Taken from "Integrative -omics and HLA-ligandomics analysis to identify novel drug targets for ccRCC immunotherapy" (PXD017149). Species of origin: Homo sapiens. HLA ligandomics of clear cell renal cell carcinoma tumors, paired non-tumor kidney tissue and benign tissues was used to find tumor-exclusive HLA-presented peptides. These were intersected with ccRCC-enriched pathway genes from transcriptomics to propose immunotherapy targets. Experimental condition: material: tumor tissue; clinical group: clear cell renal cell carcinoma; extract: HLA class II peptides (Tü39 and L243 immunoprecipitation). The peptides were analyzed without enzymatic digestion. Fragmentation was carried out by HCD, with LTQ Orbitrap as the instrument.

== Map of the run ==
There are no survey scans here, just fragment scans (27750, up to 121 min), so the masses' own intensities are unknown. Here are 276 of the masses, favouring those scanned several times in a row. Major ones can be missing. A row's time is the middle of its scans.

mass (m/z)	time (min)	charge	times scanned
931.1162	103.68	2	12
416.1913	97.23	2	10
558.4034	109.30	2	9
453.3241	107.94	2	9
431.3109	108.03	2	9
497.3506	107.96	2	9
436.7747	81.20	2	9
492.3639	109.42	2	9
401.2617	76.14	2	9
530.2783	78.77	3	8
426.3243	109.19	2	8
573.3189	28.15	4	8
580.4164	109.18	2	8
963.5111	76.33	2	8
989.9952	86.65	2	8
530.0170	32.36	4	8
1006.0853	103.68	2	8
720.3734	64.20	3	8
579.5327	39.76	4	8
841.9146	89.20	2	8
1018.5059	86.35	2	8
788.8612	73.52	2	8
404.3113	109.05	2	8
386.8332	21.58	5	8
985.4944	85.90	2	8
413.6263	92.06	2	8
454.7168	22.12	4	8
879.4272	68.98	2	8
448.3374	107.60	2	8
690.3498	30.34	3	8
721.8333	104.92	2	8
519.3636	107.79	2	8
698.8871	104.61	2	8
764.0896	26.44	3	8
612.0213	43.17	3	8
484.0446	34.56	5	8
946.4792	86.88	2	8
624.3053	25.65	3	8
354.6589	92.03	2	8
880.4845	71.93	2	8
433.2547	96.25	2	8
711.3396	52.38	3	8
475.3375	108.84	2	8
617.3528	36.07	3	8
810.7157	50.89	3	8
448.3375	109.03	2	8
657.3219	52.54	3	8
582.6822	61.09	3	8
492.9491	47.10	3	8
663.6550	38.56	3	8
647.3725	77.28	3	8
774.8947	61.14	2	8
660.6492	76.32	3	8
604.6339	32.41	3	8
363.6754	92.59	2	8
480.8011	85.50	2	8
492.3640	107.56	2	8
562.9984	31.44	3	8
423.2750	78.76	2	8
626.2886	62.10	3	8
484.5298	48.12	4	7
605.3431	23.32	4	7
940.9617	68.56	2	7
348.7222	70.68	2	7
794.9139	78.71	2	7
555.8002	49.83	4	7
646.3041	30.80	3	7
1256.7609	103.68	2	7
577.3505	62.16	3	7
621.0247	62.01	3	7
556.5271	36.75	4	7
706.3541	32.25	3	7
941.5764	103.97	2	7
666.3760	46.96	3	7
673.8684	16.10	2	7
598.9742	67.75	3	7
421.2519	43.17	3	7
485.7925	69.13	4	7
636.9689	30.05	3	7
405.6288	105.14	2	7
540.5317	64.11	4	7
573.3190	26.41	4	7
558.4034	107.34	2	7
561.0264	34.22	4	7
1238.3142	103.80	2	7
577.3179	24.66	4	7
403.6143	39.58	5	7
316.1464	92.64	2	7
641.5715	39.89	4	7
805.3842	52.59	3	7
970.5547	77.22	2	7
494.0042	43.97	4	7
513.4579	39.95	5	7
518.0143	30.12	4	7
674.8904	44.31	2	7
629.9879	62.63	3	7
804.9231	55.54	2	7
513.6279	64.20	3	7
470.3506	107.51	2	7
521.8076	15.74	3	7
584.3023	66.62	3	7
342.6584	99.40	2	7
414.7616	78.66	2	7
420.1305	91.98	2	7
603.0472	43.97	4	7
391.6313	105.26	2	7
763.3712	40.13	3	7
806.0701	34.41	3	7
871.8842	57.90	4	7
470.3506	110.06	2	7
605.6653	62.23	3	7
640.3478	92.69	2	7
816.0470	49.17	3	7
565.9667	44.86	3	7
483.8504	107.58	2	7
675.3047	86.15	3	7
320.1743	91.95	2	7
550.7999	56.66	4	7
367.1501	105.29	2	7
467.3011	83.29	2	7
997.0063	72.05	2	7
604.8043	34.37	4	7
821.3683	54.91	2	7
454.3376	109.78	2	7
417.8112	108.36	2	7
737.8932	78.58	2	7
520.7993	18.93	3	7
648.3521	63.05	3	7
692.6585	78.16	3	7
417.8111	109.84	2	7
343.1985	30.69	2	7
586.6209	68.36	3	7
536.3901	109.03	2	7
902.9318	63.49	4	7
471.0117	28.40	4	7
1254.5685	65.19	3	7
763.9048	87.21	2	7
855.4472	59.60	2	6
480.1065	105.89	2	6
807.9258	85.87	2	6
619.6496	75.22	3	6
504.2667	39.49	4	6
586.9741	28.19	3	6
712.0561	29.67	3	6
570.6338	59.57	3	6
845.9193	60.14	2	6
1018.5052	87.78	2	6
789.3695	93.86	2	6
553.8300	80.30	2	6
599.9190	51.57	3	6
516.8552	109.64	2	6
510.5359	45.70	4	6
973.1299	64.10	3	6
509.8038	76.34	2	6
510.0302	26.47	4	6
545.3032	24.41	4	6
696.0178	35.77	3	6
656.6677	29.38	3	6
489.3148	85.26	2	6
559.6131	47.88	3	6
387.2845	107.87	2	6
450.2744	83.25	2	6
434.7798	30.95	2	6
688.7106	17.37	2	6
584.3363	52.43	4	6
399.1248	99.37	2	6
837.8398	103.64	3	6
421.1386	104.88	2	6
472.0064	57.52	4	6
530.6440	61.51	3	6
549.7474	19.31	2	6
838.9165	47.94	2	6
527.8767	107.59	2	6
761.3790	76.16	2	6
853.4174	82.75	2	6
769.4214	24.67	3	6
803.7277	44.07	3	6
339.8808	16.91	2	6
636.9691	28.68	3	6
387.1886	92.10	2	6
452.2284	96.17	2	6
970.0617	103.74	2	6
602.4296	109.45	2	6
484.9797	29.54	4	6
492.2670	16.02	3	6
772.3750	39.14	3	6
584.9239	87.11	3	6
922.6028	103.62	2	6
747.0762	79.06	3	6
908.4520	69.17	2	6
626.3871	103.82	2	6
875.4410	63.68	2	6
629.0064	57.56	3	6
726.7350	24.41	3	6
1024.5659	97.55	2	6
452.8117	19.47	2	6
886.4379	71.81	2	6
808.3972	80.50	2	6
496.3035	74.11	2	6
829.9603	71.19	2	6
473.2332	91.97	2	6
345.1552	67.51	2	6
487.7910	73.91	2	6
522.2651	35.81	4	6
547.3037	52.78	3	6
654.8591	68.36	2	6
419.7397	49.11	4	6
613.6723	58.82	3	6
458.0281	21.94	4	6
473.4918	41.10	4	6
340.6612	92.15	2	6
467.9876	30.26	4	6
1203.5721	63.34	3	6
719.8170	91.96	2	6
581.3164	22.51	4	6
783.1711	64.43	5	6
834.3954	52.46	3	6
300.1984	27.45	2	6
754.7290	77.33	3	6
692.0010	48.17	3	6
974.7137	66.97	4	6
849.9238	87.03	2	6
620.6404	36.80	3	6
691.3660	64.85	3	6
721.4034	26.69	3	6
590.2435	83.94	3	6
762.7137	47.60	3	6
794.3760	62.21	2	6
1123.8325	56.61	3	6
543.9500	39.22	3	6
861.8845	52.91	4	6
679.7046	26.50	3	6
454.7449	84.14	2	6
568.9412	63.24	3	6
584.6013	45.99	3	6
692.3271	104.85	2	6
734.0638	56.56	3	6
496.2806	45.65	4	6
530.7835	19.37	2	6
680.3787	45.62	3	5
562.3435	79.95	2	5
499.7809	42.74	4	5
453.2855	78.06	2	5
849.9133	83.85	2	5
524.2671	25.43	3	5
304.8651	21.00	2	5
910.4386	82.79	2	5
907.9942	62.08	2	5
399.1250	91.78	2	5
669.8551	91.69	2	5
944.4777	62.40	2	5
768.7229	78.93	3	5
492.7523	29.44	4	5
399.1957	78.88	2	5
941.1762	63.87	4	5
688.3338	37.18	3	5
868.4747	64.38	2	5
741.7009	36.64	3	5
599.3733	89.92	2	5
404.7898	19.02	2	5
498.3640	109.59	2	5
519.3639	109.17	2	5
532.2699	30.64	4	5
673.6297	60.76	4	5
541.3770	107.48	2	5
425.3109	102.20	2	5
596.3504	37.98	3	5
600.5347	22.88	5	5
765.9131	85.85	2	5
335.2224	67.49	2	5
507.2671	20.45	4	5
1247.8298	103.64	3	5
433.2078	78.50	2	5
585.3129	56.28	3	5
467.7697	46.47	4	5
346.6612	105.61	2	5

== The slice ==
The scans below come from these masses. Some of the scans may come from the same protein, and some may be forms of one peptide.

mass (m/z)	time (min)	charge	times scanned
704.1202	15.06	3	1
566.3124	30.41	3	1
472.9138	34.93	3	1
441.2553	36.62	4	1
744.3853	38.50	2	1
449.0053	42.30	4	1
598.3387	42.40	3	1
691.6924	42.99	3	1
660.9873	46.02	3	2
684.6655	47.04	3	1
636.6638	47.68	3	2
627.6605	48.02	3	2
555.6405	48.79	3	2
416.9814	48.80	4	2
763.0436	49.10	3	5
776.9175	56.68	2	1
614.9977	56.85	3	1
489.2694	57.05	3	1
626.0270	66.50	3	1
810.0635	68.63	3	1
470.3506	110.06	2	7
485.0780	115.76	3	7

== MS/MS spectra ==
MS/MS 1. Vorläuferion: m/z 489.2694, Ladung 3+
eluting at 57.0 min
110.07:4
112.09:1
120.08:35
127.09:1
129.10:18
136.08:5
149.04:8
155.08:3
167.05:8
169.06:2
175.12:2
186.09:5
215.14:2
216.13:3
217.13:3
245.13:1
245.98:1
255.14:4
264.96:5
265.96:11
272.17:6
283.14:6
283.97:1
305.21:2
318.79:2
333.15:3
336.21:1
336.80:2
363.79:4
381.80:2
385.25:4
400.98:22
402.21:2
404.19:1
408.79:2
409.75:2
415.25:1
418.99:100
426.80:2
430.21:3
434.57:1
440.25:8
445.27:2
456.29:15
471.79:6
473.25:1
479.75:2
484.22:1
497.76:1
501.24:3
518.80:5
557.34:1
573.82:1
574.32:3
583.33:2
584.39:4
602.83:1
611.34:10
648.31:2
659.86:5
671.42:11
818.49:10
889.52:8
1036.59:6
Sequence: FPGQFAFSKALPR
Match confidence: 0.99
From: Retinoic acid receptor responder protein 2 (RARRES2, Q99969)
Labelled peaks: imm R-NH3 at 112.09 | imm F at 120.08 | y1 at 175.12 | a2 at 217.13 | b2 at 245.13 | y2-NH3 at 255.14 | y2 at 272.17 | internal PGQ at 283.14 | internal GQF at 333.15 | y6++ at 336.21 | y3 at 385.25 | a4 at 402.21 | internal GQFA at 404.19 | y7++ at 409.75 | b4 at 430.21 | y12+++ at 440.25 | y8++ at 445.27 | y4 at 456.29 | internal PGQFA at 501.24 | y9++ at 518.80 | y10-H2O++ at 573.82 | y10-NH3++ at 574.32 | y5 at 584.39 | y11-NH3++ at 602.83 | y11++ at 611.34 | b6 at 648.31 | y12++ at 659.86 | y6 at 671.42 | y7 at 818.49 | y8 at 889.52 | y9 at 1036.59

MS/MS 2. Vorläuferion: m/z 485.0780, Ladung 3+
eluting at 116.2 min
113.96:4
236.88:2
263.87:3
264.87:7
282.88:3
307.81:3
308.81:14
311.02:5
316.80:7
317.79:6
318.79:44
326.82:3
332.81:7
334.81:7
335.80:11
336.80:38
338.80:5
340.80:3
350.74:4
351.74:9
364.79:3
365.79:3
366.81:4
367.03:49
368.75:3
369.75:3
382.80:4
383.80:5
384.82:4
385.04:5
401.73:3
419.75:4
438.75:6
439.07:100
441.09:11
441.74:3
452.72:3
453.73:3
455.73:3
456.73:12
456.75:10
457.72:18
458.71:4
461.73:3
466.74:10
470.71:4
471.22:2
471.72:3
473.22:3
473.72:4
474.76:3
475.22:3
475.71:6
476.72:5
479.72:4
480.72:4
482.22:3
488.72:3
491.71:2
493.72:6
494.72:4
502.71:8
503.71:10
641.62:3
Sequence: unassigned

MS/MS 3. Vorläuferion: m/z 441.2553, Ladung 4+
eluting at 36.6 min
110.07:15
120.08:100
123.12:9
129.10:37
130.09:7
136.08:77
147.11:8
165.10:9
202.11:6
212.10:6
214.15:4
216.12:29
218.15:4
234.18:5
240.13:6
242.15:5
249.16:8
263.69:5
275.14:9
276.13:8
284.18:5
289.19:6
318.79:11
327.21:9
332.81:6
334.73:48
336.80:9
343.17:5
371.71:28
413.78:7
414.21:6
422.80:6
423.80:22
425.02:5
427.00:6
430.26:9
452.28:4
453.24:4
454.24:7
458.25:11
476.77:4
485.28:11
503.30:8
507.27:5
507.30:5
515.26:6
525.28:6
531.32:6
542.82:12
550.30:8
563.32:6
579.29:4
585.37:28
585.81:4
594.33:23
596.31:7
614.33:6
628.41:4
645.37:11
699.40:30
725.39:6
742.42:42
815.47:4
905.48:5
Sequence: FQKVLQLYPNNKAAK
Match confidence: 0.99
From: Peptidyl-prolyl cis-trans isomerase FKBP4 (FKBP4, Q02790)
Labelled peaks: imm F at 120.08 | y1-H2O at 129.10 | y1-NH3 at 130.09 | imm Y at 136.08 | y1 at 147.11 | internal PN at 212.10 | internal LQ-CO at 214.15 | y2 at 218.15 | internal LQ at 242.15 | b2 at 276.13 | y3 at 289.19 | y7++ at 371.71 | y8++ at 453.24 | internal PNNK at 454.24 | b4-H2O at 485.28 | b4 at 503.30 | internal PNNKA at 525.28 | y5 at 531.32 | internal PNNKAA at 596.31 | y6 at 645.37 | y7-NH3 at 725.39 | y7 at 742.42 | y8 at 905.48

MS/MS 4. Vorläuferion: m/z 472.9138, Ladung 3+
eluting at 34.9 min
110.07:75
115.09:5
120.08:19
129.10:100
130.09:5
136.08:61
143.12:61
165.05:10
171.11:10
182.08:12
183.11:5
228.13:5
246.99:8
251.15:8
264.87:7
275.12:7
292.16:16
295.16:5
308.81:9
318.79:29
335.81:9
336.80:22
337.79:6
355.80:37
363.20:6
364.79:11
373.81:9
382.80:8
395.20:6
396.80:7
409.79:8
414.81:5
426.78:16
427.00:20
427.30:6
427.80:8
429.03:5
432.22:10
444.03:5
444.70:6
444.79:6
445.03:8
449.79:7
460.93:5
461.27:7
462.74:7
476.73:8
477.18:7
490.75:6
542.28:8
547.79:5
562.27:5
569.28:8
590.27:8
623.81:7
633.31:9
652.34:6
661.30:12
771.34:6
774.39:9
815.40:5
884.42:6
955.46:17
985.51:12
Sequence: AVYKALSDHHIY
Match confidence: 0.99
From: Fructose-bisphosphate aldolase A (ALDOA, P04075)
Labelled peaks: imm H at 110.07 | imm Y at 136.08 | a2 at 143.12 | b2 at 171.11 | y1 at 182.08 | y2 at 295.16 | internal YKA at 363.20 | y3 at 432.22 | internal SDHH at 477.18 | y9++ at 542.28 | y4 at 569.28 | y10++ at 623.81 | y6 at 771.34 | y7 at 884.42 | y8 at 955.46 | b9 at 985.51

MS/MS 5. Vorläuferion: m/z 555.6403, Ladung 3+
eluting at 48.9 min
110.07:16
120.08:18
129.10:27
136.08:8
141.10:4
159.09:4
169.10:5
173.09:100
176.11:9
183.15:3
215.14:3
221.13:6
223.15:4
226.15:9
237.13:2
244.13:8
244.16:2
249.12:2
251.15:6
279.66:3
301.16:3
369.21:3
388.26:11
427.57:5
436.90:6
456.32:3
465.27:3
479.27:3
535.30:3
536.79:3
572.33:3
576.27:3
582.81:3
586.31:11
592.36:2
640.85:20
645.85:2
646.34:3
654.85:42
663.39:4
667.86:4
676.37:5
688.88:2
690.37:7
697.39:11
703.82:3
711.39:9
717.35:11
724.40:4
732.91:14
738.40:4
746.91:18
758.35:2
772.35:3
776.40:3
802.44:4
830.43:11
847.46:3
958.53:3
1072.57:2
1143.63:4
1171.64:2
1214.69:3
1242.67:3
Sequence: SGRWVMLKNVHLAPG
Match confidence: 0.99
From: Cytoplasmic dynein 1 heavy chain 1 (DYNC1H1, Q14204)
Labelled peaks: imm H at 110.07 | internal AP-CO at 141.10 | imm W at 159.09 | internal AP at 169.10 | y2 at 173.09 | internal HL-CO at 223.15 | internal VH at 237.13 | y3 at 244.13 | internal HL at 251.15 | b3 at 301.16 | internal KNVH at 479.27 | b9++ at 536.79 | b5 at 586.31 | b11-H2O++ at 645.85 | b11-NH3++ at 646.34 | b11++ at 654.85 | b12++ at 711.39 | b6 at 717.35 | b13-NH3++ at 738.40 | b13++ at 746.91 | a7 at 802.44 | b7 at 830.43 | b8 at 958.53 | b9 at 1072.57 | b10 at 1171.64

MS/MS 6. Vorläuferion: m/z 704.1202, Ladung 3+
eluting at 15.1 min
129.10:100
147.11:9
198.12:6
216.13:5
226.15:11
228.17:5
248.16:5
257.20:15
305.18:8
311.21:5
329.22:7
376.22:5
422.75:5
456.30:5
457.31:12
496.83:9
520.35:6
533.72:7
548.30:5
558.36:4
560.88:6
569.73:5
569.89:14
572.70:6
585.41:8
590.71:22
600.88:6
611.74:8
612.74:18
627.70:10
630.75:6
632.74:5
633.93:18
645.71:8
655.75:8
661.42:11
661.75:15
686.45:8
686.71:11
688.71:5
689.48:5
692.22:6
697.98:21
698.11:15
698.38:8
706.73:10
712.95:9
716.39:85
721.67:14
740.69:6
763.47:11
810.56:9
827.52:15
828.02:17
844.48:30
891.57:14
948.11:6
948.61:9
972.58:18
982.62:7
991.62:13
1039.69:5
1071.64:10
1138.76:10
Sequence: KSIKKTPKKVKKPATAAGTK
Match confidence: 0.99
From: Histone H1.3 (H1-3, P16402)
Labelled peaks: y1-H2O at 129.10 | y1 at 147.11 | b2-H2O at 198.12 | b2 at 216.13 | internal PK at 226.15 | internal KV at 228.17 | y2 at 248.16 | internal KK at 257.20 | y3 at 305.18 | b3-H2O at 311.21 | b3 at 329.22 | y4 at 376.22 | y9++ at 422.75 | b8++ at 456.30 | b4 at 457.31 | b9++ at 520.35 | y6 at 548.30 | b10-H2O++ at 560.88 | b10++ at 569.89 | b5 at 585.41 | b11++ at 633.93 | y19+++ at 661.42 | y19+++ isotope at 661.75 | b6 at 686.45 | b12++ at 697.98 | prec-H2O+++ at 698.11 | y8-H2O at 698.38 | y14++ at 712.95 | y8 at 716.39 | y15++ at 763.47 | y16++ at 827.52 | y16++ isotope at 828.02 | y9 at 844.48 | y17++ at 891.57 | y18++ at 948.11 | y18++ isotope at 948.61 | y10 at 972.58 | b19++ at 982.62 | y19++ at 991.62 | b9 at 1039.69 | y11 at 1071.64 | b10 at 1138.76

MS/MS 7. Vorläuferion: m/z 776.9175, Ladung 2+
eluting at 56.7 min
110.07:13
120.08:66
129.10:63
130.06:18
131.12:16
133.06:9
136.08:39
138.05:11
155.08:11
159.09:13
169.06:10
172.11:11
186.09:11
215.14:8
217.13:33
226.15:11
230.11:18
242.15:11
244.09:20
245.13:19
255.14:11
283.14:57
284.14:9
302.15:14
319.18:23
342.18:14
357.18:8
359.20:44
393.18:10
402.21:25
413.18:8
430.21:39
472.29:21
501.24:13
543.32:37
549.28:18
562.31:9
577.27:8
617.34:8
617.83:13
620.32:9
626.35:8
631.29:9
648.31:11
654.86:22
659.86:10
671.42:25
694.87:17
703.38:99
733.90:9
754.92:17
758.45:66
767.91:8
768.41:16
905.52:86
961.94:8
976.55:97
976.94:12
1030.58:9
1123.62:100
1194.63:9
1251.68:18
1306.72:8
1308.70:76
Compared with scan 1, the neutral mass is about 87.03 Da heavier. Shared peaks include that scan's b2, b4 and b6. Moved by the same mass: that scan's y2 to 359.20 (y3 here), y3 to 472.29 (y4 here), y4 to 543.32 (y5 here), y5 to 671.42 (y6 here), y6 to 758.45 (y7 here).
Sequence: FPGQFAFSKALPRS
Match confidence: 0.99
From: Retinoic acid receptor responder protein 2 (RARRES2, Q99969)
Labelled peaks: imm F at 120.08 | internal PG at 155.08 | internal GQ at 186.09 | a2 at 217.13 | b2 at 245.13 | internal PGQ at 283.14 | b3-H2O at 284.14 | b3 at 302.15 | y3-NH3 at 342.18 | y3 at 359.20 | a4 at 402.21 | b4-NH3 at 413.18 | b4 at 430.21 | y4 at 472.29 | internal PGQFA at 501.24 | y5 at 543.32 | a5 at 549.28 | y10++ at 562.31 | b5 at 577.27 | y11-H2O++ at 617.34 | y11-NH3++ at 617.83 | a6 at 620.32 | y11++ at 626.35 | b6-NH3 at 631.29 | b6 at 648.31 | y12++ at 654.86 | y6 at 671.42 | y13-NH3++ at 694.87 | y13++ at 703.38 | y7 at 758.45 | prec-H2O++ at 767.91 | y8 at 905.52 | y9 at 976.55 | y10 at 1123.62 | b11 at 1194.63 | y11 at 1251.68 | y12 at 1308.70

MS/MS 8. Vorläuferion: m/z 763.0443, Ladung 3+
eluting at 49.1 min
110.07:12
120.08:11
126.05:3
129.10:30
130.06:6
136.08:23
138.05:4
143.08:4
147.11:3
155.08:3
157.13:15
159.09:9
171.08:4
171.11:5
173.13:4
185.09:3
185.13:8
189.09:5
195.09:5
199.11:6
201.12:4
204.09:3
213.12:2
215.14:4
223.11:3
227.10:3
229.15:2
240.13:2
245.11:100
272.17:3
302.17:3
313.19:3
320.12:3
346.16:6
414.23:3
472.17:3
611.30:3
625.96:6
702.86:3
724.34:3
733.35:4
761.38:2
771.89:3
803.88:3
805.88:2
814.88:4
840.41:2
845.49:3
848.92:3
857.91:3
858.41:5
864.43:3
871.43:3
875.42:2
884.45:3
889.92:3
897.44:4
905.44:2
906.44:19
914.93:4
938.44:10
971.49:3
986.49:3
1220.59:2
Sequence: unknown

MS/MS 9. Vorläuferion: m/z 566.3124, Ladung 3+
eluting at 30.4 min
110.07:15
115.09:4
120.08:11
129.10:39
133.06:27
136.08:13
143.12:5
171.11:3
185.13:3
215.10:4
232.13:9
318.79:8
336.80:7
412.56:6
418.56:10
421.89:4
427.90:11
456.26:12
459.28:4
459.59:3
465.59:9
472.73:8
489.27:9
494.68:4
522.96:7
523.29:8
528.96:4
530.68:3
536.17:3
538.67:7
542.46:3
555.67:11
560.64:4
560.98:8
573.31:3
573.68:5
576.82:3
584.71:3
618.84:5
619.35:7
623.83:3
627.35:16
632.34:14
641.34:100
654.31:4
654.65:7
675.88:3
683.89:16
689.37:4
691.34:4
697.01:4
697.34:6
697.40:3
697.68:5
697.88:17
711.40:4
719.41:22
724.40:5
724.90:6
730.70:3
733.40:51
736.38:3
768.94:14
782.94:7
Sequence: EKGLFRRGEAHLAVN
Match confidence: 0.90
From: Peptidyl-prolyl cis-trans isomerase FKBP4 (FKBP4, Q02790)
Labelled peaks: imm H at 110.07 | imm F at 120.08 | y1 at 133.06 | internal GL-CO at 143.12 | internal GL at 171.11 | internal LA at 185.13 | y2-NH3 at 215.10 | y2 at 232.13 | prec-NH3+++ at 560.64 | b11-H2O++ at 632.34 | b11++ at 641.34 | b12-NH3++ at 689.37 | b12++ at 697.88 | b13-H2O++ at 724.40 | b13-NH3++ at 724.90 | b13++ at 733.40 | b14++ at 782.94

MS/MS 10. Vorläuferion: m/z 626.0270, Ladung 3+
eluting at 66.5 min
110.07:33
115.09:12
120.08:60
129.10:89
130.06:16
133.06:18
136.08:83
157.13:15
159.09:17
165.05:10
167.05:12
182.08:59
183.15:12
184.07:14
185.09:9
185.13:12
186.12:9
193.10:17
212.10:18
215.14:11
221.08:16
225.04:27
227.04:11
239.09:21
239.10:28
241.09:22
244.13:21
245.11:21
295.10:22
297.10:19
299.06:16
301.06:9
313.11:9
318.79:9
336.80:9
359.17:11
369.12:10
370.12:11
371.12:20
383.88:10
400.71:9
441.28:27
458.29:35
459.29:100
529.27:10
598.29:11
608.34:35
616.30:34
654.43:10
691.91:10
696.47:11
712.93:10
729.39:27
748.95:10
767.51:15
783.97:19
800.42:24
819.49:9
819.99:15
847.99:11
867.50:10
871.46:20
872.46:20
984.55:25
Sequence: ERSGVSLAALKKALAAAGY
Match confidence: 0.99
From: Histone H1.3 (H1-3, P16402) (or a close relative)
Labelled peaks: imm Y at 136.08 | y1 at 182.08 | y2 at 239.10 | internal SGV at 244.13 | b8++ at 400.71 | b5 at 529.27 | b6-H2O at 598.29 | b6 at 616.30 | b14++ at 712.93 | b7 at 729.39 | b16++ at 783.97 | b8 at 800.42 | b17++ at 819.49 | b17++ isotope at 819.99 | b18++ at 847.99 | b9 at 871.46 | b9 isotope at 872.46 | b10 at 984.55

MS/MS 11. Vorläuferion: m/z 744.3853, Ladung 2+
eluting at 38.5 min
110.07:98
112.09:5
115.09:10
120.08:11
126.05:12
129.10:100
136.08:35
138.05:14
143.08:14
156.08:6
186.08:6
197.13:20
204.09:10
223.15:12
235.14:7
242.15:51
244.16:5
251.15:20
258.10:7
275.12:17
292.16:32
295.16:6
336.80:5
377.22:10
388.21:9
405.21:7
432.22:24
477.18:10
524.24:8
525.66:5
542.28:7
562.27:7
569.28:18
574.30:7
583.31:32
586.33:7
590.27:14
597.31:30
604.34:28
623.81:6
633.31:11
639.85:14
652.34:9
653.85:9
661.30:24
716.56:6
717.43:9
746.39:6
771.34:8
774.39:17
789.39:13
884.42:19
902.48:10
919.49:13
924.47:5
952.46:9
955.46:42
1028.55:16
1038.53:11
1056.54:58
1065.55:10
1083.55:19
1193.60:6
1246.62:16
Relative to scan 4, this peptide measures about 71.04 Da heavier. Shared peaks include that scan's y2, y3, y4, y6, y7, y8, y9++ and y10++. Moved by the same mass: that scan's b2 to 242.15 (b3 here), b9 to 1056.54 (b10 here).
Sequence: AAVYKALSDHHIY
Match confidence: 0.99
From: Fructose-bisphosphate aldolase A (ALDOA, P04075)
Labelled peaks: imm H at 110.07 | a2 at 115.09 | imm Y at 136.08 | b2 at 143.08 | internal HI-CO at 223.15 | b3 at 242.15 | internal HI at 251.15 | internal HH at 275.12 | internal YK at 292.16 | y2 at 295.16 | a4 at 377.22 | internal HHI at 388.21 | b4 at 405.21 | y3 at 432.22 | internal SDHH at 477.18 | y9++ at 542.28 | y4 at 569.28 | b6-H2O at 586.33 | b11++ at 597.31 | b6 at 604.34 | y10++ at 623.81 | b12++ at 653.85 | b7 at 717.43 | y6 at 771.34 | y7 at 884.42 | b9 at 919.49 | y8 at 955.46 | a10 at 1028.55 | b10-H2O at 1038.53 | b10 at 1056.54 | y9-H2O at 1065.55 | y9 at 1083.55 | b11 at 1193.60 | y10 at 1246.62

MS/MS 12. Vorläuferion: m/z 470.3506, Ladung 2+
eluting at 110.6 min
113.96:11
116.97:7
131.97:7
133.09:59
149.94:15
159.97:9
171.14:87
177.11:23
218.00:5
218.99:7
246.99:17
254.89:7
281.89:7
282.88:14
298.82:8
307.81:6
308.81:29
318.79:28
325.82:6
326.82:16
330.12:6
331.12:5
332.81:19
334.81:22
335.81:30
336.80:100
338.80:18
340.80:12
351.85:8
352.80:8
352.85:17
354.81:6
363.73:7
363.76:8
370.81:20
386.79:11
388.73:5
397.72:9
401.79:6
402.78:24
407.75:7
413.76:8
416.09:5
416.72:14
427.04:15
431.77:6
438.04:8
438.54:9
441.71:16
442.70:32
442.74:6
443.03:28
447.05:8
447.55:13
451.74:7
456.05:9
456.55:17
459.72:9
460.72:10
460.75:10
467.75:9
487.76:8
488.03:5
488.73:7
Sequence: no confident match

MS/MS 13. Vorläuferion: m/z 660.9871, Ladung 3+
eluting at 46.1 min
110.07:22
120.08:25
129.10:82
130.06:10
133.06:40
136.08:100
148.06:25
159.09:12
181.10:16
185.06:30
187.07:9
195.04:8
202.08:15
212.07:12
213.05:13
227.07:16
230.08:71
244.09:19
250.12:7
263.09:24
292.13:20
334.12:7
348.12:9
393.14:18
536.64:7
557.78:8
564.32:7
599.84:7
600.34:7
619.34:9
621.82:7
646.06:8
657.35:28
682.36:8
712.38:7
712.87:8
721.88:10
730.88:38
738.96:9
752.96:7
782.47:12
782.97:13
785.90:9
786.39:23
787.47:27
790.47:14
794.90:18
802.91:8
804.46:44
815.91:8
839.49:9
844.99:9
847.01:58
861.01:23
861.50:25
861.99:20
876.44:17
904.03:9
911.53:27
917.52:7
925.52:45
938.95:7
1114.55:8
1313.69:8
Sequence: DNYQFAKYRSFKVADE
Match confidence: 0.99
From: Ficolin-2 (FCN2, Q15485)
Labelled peaks: imm F at 120.08 | imm Y at 136.08 | y1 at 148.06 | a2 at 202.08 | b2-H2O at 212.07 | b2-NH3 at 213.05 | b2 at 230.08 | y2 at 263.09 | y3 at 334.12 | b3 at 393.14 | y9++ at 557.78 | y10++ at 621.82 | y11++ at 657.35 | y12-H2O++ at 721.88 | y12++ at 730.88 | y13-H2O++ at 785.90 | y13-NH3++ at 786.39 | y13++ at 794.90 | b13-NH3++ at 815.91 | y14++ at 876.44 | y9 at 1114.55 | y11 at 1313.69

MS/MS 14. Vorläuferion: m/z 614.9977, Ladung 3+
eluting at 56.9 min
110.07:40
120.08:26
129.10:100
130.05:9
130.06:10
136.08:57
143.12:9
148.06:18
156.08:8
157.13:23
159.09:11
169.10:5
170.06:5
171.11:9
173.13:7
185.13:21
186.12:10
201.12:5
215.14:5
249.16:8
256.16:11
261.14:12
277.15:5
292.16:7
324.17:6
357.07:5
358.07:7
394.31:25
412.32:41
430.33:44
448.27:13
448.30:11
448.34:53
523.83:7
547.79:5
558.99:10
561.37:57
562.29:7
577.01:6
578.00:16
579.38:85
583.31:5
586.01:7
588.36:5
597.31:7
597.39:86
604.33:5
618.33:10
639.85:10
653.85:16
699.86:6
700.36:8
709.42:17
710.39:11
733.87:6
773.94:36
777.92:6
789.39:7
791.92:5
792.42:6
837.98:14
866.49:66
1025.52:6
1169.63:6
Sequence: LAAVYKALSDHHIYLE
Match confidence: 0.90
From: Fructose-bisphosphate aldolase A (ALDOA, P04075)
Labelled peaks: imm H at 110.07 | y1-H2O at 130.05 | imm Y at 136.08 | y1 at 148.06 | a2 at 157.13 | b2 at 185.13 | b3 at 256.16 | y2 at 261.14 | b12++ at 653.85 | b13++ at 710.39 | b14++ at 791.92 | b14++ isotope at 792.42 | b11 at 1169.63

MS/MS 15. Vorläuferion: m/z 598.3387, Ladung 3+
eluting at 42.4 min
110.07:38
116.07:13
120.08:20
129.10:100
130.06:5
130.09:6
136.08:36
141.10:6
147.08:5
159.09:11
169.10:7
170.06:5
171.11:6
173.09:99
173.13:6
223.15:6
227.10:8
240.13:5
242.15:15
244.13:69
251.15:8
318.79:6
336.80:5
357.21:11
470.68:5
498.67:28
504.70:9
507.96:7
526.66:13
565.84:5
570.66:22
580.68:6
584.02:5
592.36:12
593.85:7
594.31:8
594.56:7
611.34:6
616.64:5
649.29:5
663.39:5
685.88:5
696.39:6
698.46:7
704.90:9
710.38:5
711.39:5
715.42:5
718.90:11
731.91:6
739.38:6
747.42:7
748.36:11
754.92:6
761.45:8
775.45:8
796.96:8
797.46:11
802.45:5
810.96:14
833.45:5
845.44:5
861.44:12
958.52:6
Relative to scan 5, the neutral mass is about 128.10 Da heavier. The peaks in common include that scan's y2 and y3. Shifted by that mass, divided by the ion's charge: that scan's b6 to 845.44 (b7 here), b7 to 958.52 (b8 here), b11++ to 718.90 (b12++ here), b12++ to 775.45 (b13++ here), b13++ to 810.96 (b14++ here).
Sequence: KSGRWVMLKNVHLAPG
Match confidence: 0.90
From: Cytoplasmic dynein 1 heavy chain 1 (DYNC1H1, Q14204)
Labelled peaks: imm H at 110.07 | imm W at 159.09 | y2 at 173.09 | y3 at 244.13 | y4 at 357.21 | b6-H2O at 696.39 | b12-NH3++ at 710.38 | b12++ at 718.90 | b13++ at 775.45 | b14-NH3++ at 802.45 | b14++ at 810.96 | b7 at 845.44 | b8 at 958.52

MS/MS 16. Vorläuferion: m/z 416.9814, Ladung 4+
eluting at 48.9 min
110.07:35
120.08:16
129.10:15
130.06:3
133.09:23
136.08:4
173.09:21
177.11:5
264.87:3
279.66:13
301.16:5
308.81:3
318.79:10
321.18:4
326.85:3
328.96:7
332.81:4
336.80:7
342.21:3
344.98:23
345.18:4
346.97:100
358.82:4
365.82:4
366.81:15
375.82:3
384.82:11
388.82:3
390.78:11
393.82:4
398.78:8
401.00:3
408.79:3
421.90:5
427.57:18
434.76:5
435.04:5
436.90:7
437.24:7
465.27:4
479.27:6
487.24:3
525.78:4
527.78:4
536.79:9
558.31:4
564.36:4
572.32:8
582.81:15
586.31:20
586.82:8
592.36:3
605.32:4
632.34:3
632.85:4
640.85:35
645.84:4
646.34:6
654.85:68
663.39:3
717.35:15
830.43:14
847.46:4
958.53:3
The same neutral mass as scan 5, in a different charge state and at about the same time. Recurring here: scan 5's b3, b6, b7, b8, b9++, b11++ and y2.
Sequence: SGRWVMLKNVHLAPG
Match confidence: 0.99
From: Cytoplasmic dynein 1 heavy chain 1 (DYNC1H1, Q14204)
Labelled peaks: imm H at 110.07 | y2 at 173.09 | b3 at 301.16 | internal KNV at 342.21 | b11+++ at 436.90 | b11+++ isotope at 437.24 | internal KNVH at 479.27 | b4 at 487.24 | b9-H2O++ at 527.78 | b9++ at 536.79 | b11-H2O++ at 645.84 | b11-NH3++ at 646.34 | b11++ at 654.85 | b6 at 717.35 | b7 at 830.43 | b8 at 958.53

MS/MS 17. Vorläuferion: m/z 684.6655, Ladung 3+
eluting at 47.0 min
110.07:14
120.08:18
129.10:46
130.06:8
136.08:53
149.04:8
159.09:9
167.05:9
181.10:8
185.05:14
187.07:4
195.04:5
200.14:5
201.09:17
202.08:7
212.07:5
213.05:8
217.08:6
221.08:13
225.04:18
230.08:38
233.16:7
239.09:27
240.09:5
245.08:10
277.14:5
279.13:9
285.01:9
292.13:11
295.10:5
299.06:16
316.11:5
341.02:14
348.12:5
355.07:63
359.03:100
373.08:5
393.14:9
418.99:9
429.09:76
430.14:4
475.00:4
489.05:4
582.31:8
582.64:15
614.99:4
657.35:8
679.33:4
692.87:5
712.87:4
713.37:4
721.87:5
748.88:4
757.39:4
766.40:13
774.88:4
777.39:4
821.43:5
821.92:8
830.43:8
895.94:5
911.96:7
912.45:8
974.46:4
Relative to scan 13, the neutral mass is about 71.04 Da heavier. The peaks in common include that scan's b2 and b3. Shifted by that mass, divided by the ion's charge: scan 13's y10++ to 657.35 (y11++ here), y11++ to 692.87 (y12++ here), y12++ to 766.40 (y13++ here), y13++ to 830.43 (y14++ here), y14++ to 911.96 (y15++ here).
Sequence: DNYQFAKYRSFKVADEA
Match confidence: 0.90
From: Ficolin-2 (FCN2, Q15485)
Labelled peaks: imm F at 120.08 | imm Y at 136.08 | y2-H2O at 201.09 | a2 at 202.08 | b2-H2O at 212.07 | b2-NH3 at 213.05 | b2 at 230.08 | y3-H2O at 316.11 | b3 at 393.14 | y11++ at 657.35 | y12++ at 692.87 | y13-H2O++ at 757.39 | y13++ at 766.40 | b12++ at 774.88 | y14-H2O++ at 821.43 | y14-NH3++ at 821.92 | y14++ at 830.43 | y15++ at 911.96 | y15++ isotope at 912.45

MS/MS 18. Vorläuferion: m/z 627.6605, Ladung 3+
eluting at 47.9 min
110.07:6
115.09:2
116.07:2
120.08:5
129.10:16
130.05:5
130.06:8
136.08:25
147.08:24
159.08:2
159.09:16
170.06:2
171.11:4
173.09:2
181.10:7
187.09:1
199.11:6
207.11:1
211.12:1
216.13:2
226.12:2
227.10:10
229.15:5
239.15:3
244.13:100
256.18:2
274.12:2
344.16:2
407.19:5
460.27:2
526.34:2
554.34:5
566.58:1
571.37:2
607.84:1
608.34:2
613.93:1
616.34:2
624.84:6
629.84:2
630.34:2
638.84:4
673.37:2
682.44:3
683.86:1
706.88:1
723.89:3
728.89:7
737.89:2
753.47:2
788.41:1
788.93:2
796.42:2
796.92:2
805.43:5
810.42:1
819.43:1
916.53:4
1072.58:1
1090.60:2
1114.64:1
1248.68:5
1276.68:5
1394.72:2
Sequence: VRQGLKAYSSWPTYPQ
Match confidence: 0.99
From: Glutaredoxin-3 (GLRX3, O76003)
Labelled peaks: b2-NH3++ at 120.08 | y1-NH3 at 130.05 | imm Y at 136.08 | y1 at 147.08 | imm W at 159.09 | internal GL at 171.11 | internal PT-H2O at 181.10 | internal PT at 199.11 | y2-H2O at 226.12 | y2-NH3 at 227.10 | b2-NH3 at 239.15 | y2 at 244.13 | b2 at 256.18 | internal SW at 274.12 | y3 at 407.19 | a5 at 526.34 | b5 at 554.34 | b11-H2O++ at 629.84 | b11-H2O++ isotope at 630.34 | b11++ at 638.84 | b6 at 682.44 | b13-H2O++ at 728.89 | b13++ at 737.89 | b7 at 753.47 | b14-H2O++ at 810.42 | b14++ at 819.43 | b8 at 916.53 | b10-H2O at 1072.58 | b10 at 1090.60 | a11 at 1248.68 | b11 at 1276.68

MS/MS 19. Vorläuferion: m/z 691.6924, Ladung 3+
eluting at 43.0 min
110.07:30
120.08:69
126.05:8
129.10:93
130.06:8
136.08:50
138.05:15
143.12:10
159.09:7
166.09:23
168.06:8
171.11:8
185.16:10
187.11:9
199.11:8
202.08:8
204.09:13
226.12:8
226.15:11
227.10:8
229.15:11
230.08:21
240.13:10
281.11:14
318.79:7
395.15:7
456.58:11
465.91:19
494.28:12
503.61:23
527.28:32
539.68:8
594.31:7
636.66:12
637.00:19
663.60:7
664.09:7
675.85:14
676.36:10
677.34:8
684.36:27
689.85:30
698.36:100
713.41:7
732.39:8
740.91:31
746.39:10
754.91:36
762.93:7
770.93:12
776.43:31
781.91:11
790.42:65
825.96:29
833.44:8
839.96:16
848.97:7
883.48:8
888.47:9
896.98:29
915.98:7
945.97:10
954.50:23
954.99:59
Sequence: NEKGLFRRGEAHLAVNDF
Match confidence: 0.90
From: Peptidyl-prolyl cis-trans isomerase FKBP4 (FKBP4, Q02790)
Labelled peaks: imm H at 110.07 | imm F at 120.08 | y1 at 166.09 | y2 at 281.11 | y3 at 395.15 | b10++ at 594.31 | b12-NH3++ at 689.85 | b12++ at 698.36 | b13-NH3++ at 746.39 | b13++ at 754.91 | b14-NH3++ at 781.91 | b14++ at 790.42 | b15++ at 839.96 | b16-NH3++ at 888.47 | b16++ at 896.98 | b17-NH3++ at 945.97 | b17++ at 954.50

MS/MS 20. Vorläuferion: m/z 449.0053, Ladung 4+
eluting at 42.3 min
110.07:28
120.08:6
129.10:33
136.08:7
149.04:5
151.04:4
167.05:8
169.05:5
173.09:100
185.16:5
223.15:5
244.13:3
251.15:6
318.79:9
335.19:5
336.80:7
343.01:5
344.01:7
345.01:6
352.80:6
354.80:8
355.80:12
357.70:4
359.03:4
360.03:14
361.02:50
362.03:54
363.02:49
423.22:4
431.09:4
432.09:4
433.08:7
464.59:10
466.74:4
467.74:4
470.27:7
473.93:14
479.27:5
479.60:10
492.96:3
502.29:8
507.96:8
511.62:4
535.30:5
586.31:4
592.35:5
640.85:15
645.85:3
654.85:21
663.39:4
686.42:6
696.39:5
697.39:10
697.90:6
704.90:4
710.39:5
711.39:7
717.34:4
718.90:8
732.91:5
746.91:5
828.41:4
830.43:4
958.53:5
Same neutral mass as scan 15, in a different charge state and at about the same time. Recurring here: that scan's b8, b12++, y2 and y3.
Sequence: KSGRWVMLKNVHLAPG
Match confidence: 0.90
From: Cytoplasmic dynein 1 heavy chain 1 (DYNC1H1, Q14204)
Labelled peaks: imm H at 110.07 | y2 at 173.09 | y3 at 244.13 | b6++ at 357.70 | b7++ at 423.22 | internal KNVH at 479.27 | b12+++ at 479.60 | b9-NH3++ at 535.30 | b6-H2O at 696.39 | b12-NH3++ at 710.39 | b12++ at 718.90 | b7-NH3 at 828.41 | b8 at 958.53

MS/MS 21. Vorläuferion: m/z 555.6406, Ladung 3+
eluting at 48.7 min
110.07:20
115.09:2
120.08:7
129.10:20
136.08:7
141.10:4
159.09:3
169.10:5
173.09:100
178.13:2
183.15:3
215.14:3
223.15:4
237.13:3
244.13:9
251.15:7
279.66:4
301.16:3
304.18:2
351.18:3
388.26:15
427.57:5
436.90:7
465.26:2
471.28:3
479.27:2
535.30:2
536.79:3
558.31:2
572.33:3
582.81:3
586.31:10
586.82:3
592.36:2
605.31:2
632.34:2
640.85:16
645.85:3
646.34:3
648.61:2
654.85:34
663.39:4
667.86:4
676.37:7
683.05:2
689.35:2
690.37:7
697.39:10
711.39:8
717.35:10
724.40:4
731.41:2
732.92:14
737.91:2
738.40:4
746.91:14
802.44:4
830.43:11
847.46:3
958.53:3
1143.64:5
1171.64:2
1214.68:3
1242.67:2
Same precursor as scan 5 and at about the same time. Shared peaks include that scan's b8, b9++, b10, b11++, b12++, b13++, y2 and y3.
Sequence: SGRWVMLKNVHLAPG
Match confidence: 0.99
From: Cytoplasmic dynein 1 heavy chain 1 (DYNC1H1, Q14204)
Labelled peaks: imm H at 110.07 | internal AP-CO at 141.10 | imm W at 159.09 | internal AP at 169.10 | y2 at 173.09 | internal HL-CO at 223.15 | internal VH at 237.13 | y3 at 244.13 | internal HL at 251.15 | b3 at 301.16 | internal NVH at 351.18 | internal KNVH at 479.27 | b9++ at 536.79 | a5 at 558.31 | b5 at 586.31 | b11-H2O++ at 645.85 | b11-NH3++ at 646.34 | b11++ at 654.85 | a6 at 689.35 | b12++ at 711.39 | b6 at 717.35 | b13-H2O++ at 737.91 | b13-NH3++ at 738.40 | b13++ at 746.91 | a7 at 802.44 | b7 at 830.43 | b8 at 958.53 | b10 at 1171.64

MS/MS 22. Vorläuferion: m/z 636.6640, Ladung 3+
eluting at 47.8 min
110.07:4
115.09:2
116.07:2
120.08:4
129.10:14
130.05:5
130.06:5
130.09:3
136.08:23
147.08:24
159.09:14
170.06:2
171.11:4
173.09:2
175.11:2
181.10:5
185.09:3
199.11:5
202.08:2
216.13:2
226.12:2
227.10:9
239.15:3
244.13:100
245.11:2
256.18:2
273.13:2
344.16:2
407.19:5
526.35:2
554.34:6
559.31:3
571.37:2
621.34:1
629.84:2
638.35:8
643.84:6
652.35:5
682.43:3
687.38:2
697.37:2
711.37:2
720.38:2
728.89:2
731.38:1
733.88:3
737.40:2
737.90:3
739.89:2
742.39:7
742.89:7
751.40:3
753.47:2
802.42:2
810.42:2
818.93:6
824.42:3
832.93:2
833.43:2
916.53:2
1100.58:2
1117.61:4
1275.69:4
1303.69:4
Sequence: VRQGLKAYSNWPTYPQ
Match confidence: 0.99
From: Glutaredoxin-3 (GLRX3, O76003)
Labelled peaks: b2-NH3++ at 120.08 | y1-NH3 at 130.05 | imm Y at 136.08 | y1 at 147.08 | imm W at 159.09 | internal GL at 171.11 | internal PT-H2O at 181.10 | internal PT at 199.11 | internal SN at 202.08 | y2-H2O at 226.12 | y2-NH3 at 227.10 | b2-NH3 at 239.15 | y2 at 244.13 | b2 at 256.18 | y3 at 407.19 | a5 at 526.35 | b5 at 554.34 | b10++ at 559.31 | b11-NH3++ at 643.84 | b11++ at 652.35 | b6 at 682.43 | b13-H2O++ at 742.39 | b13-H2O++ isotope at 742.89 | b13++ at 751.40 | b7 at 753.47 | b14-NH3++ at 824.42 | b14++ at 832.93 | b14++ isotope at 833.43 | b8 at 916.53 | b10-NH3 at 1100.58 | b10 at 1117.61 | a11 at 1275.69 | b11 at 1303.69

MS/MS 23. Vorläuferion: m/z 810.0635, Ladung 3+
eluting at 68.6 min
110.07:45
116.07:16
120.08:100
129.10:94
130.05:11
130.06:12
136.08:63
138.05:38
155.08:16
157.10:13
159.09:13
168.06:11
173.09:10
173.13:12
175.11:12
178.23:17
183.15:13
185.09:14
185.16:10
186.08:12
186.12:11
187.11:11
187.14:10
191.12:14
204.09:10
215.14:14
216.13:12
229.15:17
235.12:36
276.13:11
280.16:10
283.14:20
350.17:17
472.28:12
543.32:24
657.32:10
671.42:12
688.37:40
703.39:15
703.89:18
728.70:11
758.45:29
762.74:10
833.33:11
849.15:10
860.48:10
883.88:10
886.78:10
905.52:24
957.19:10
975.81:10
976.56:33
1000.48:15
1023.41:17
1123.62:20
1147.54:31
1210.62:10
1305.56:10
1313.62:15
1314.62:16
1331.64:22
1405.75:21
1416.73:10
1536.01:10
Compared with scan 7, the neutral mass is about 875.35 Da heavier. Shared peaks include scan 7's y4, y5, y6, y7, y8, y9, y10 and y13++. Shifted by that mass: that scan's b4 to 1305.56 (b11 here).
Sequence: EDPHSFYFPGQFAFSKALPRS
Match confidence: 0.90
From: Retinoic acid receptor responder protein 2 (RARRES2, Q99969)
Labelled peaks: imm H at 110.07 | imm F at 120.08 | imm Y at 136.08 | internal PGQ at 283.14 | y4 at 472.28 | y5 at 543.32 | y6 at 671.42 | y13++ at 703.39 | y13++ isotope at 703.89 | y19+++ at 728.70 | y7 at 758.45 | y8 at 905.52 | y9 at 976.56 | b8 at 1023.41 | y10 at 1123.62 | b11 at 1305.56 | y13 at 1405.75

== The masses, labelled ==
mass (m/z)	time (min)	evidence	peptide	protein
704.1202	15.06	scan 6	KSIKKTPKKVKKPATAAGTK	H1-3
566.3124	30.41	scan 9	EKGLFRRGEAHLAVN	FKBP4
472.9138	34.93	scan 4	AVYKALSDHHIY	ALDOA
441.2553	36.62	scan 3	FQKVLQLYPNNKAAK	FKBP4
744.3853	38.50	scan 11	AAVYKALSDHHIY	ALDOA
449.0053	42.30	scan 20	KSGRWVMLKNVHLAPG	DYNC1H1
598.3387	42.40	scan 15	KSGRWVMLKNVHLAPG	DYNC1H1
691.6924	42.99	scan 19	NEKGLFRRGEAHLAVNDF	FKBP4
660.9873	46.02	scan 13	DNYQFAKYRSFKVADE	FCN2
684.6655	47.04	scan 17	DNYQFAKYRSFKVADEA	FCN2
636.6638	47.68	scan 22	VRQGLKAYSNWPTYPQ	GLRX3
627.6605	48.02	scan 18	VRQGLKAYSSWPTYPQ	GLRX3
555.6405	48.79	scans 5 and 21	SGRWVMLKNVHLAPG	DYNC1H1
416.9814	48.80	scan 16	SGRWVMLKNVHLAPG	DYNC1H1
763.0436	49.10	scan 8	unassigned	-
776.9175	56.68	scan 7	FPGQFAFSKALPRS	RARRES2
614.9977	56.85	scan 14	LAAVYKALSDHHIYLE	ALDOA
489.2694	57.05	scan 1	FPGQFAFSKALPR	RARRES2
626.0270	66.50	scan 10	ERSGVSLAALKKALAAAGY	H1-3 (or a close relative)
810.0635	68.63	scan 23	EDPHSFYFPGQFAFSKALPRS	RARRES2
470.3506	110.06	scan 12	probably an ethoxylated polymer, one of a series 44.026 Da apart in neutral mass	-
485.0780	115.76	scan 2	unassigned	-

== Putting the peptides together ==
- Scans 1, 7 and 23: 3 peptides of Retinoic acid receptor responder protein 2 (RARRES2, Q99969). These scans cover residues 143-163 of its 163 residues.
- Scans 3, 9 and 19: 3 peptides of Peptidyl-prolyl cis-trans isomerase FKBP4 (FKBP4, Q02790). These scans cover residues 352-369 and 376-390 of its 459 residues.
- Scans 4, 11 and 14: 3 peptides of Fructose-bisphosphate aldolase A (ALDOA, P04075). These scans cover residues 210-225 of its 364 residues.
- Scans 5, 15, 16, 20 and 21: 2 peptides of Cytoplasmic dynein 1 heavy chain 1 (DYNC1H1, Q14204). These scans cover residues 4089-4104 of its 4646 residues.
- Scans 6 and 10: 2 peptides of Histone H1.3 (H1-3, P16402). These scans cover residues 54-72 and 150-169 of its 221 residues. 1 of the peptides could also come from a close relative.
- Scans 13 and 17: 2 peptides of Ficolin-2 (FCN2, Q15485). These scans cover residues 200-216 of its 313 residues.
- Scans 18 and 22: 2 peptides of Glutaredoxin-3 (GLRX3, O76003). These scans cover residues 187-202 and 289-304 of its 335 residues.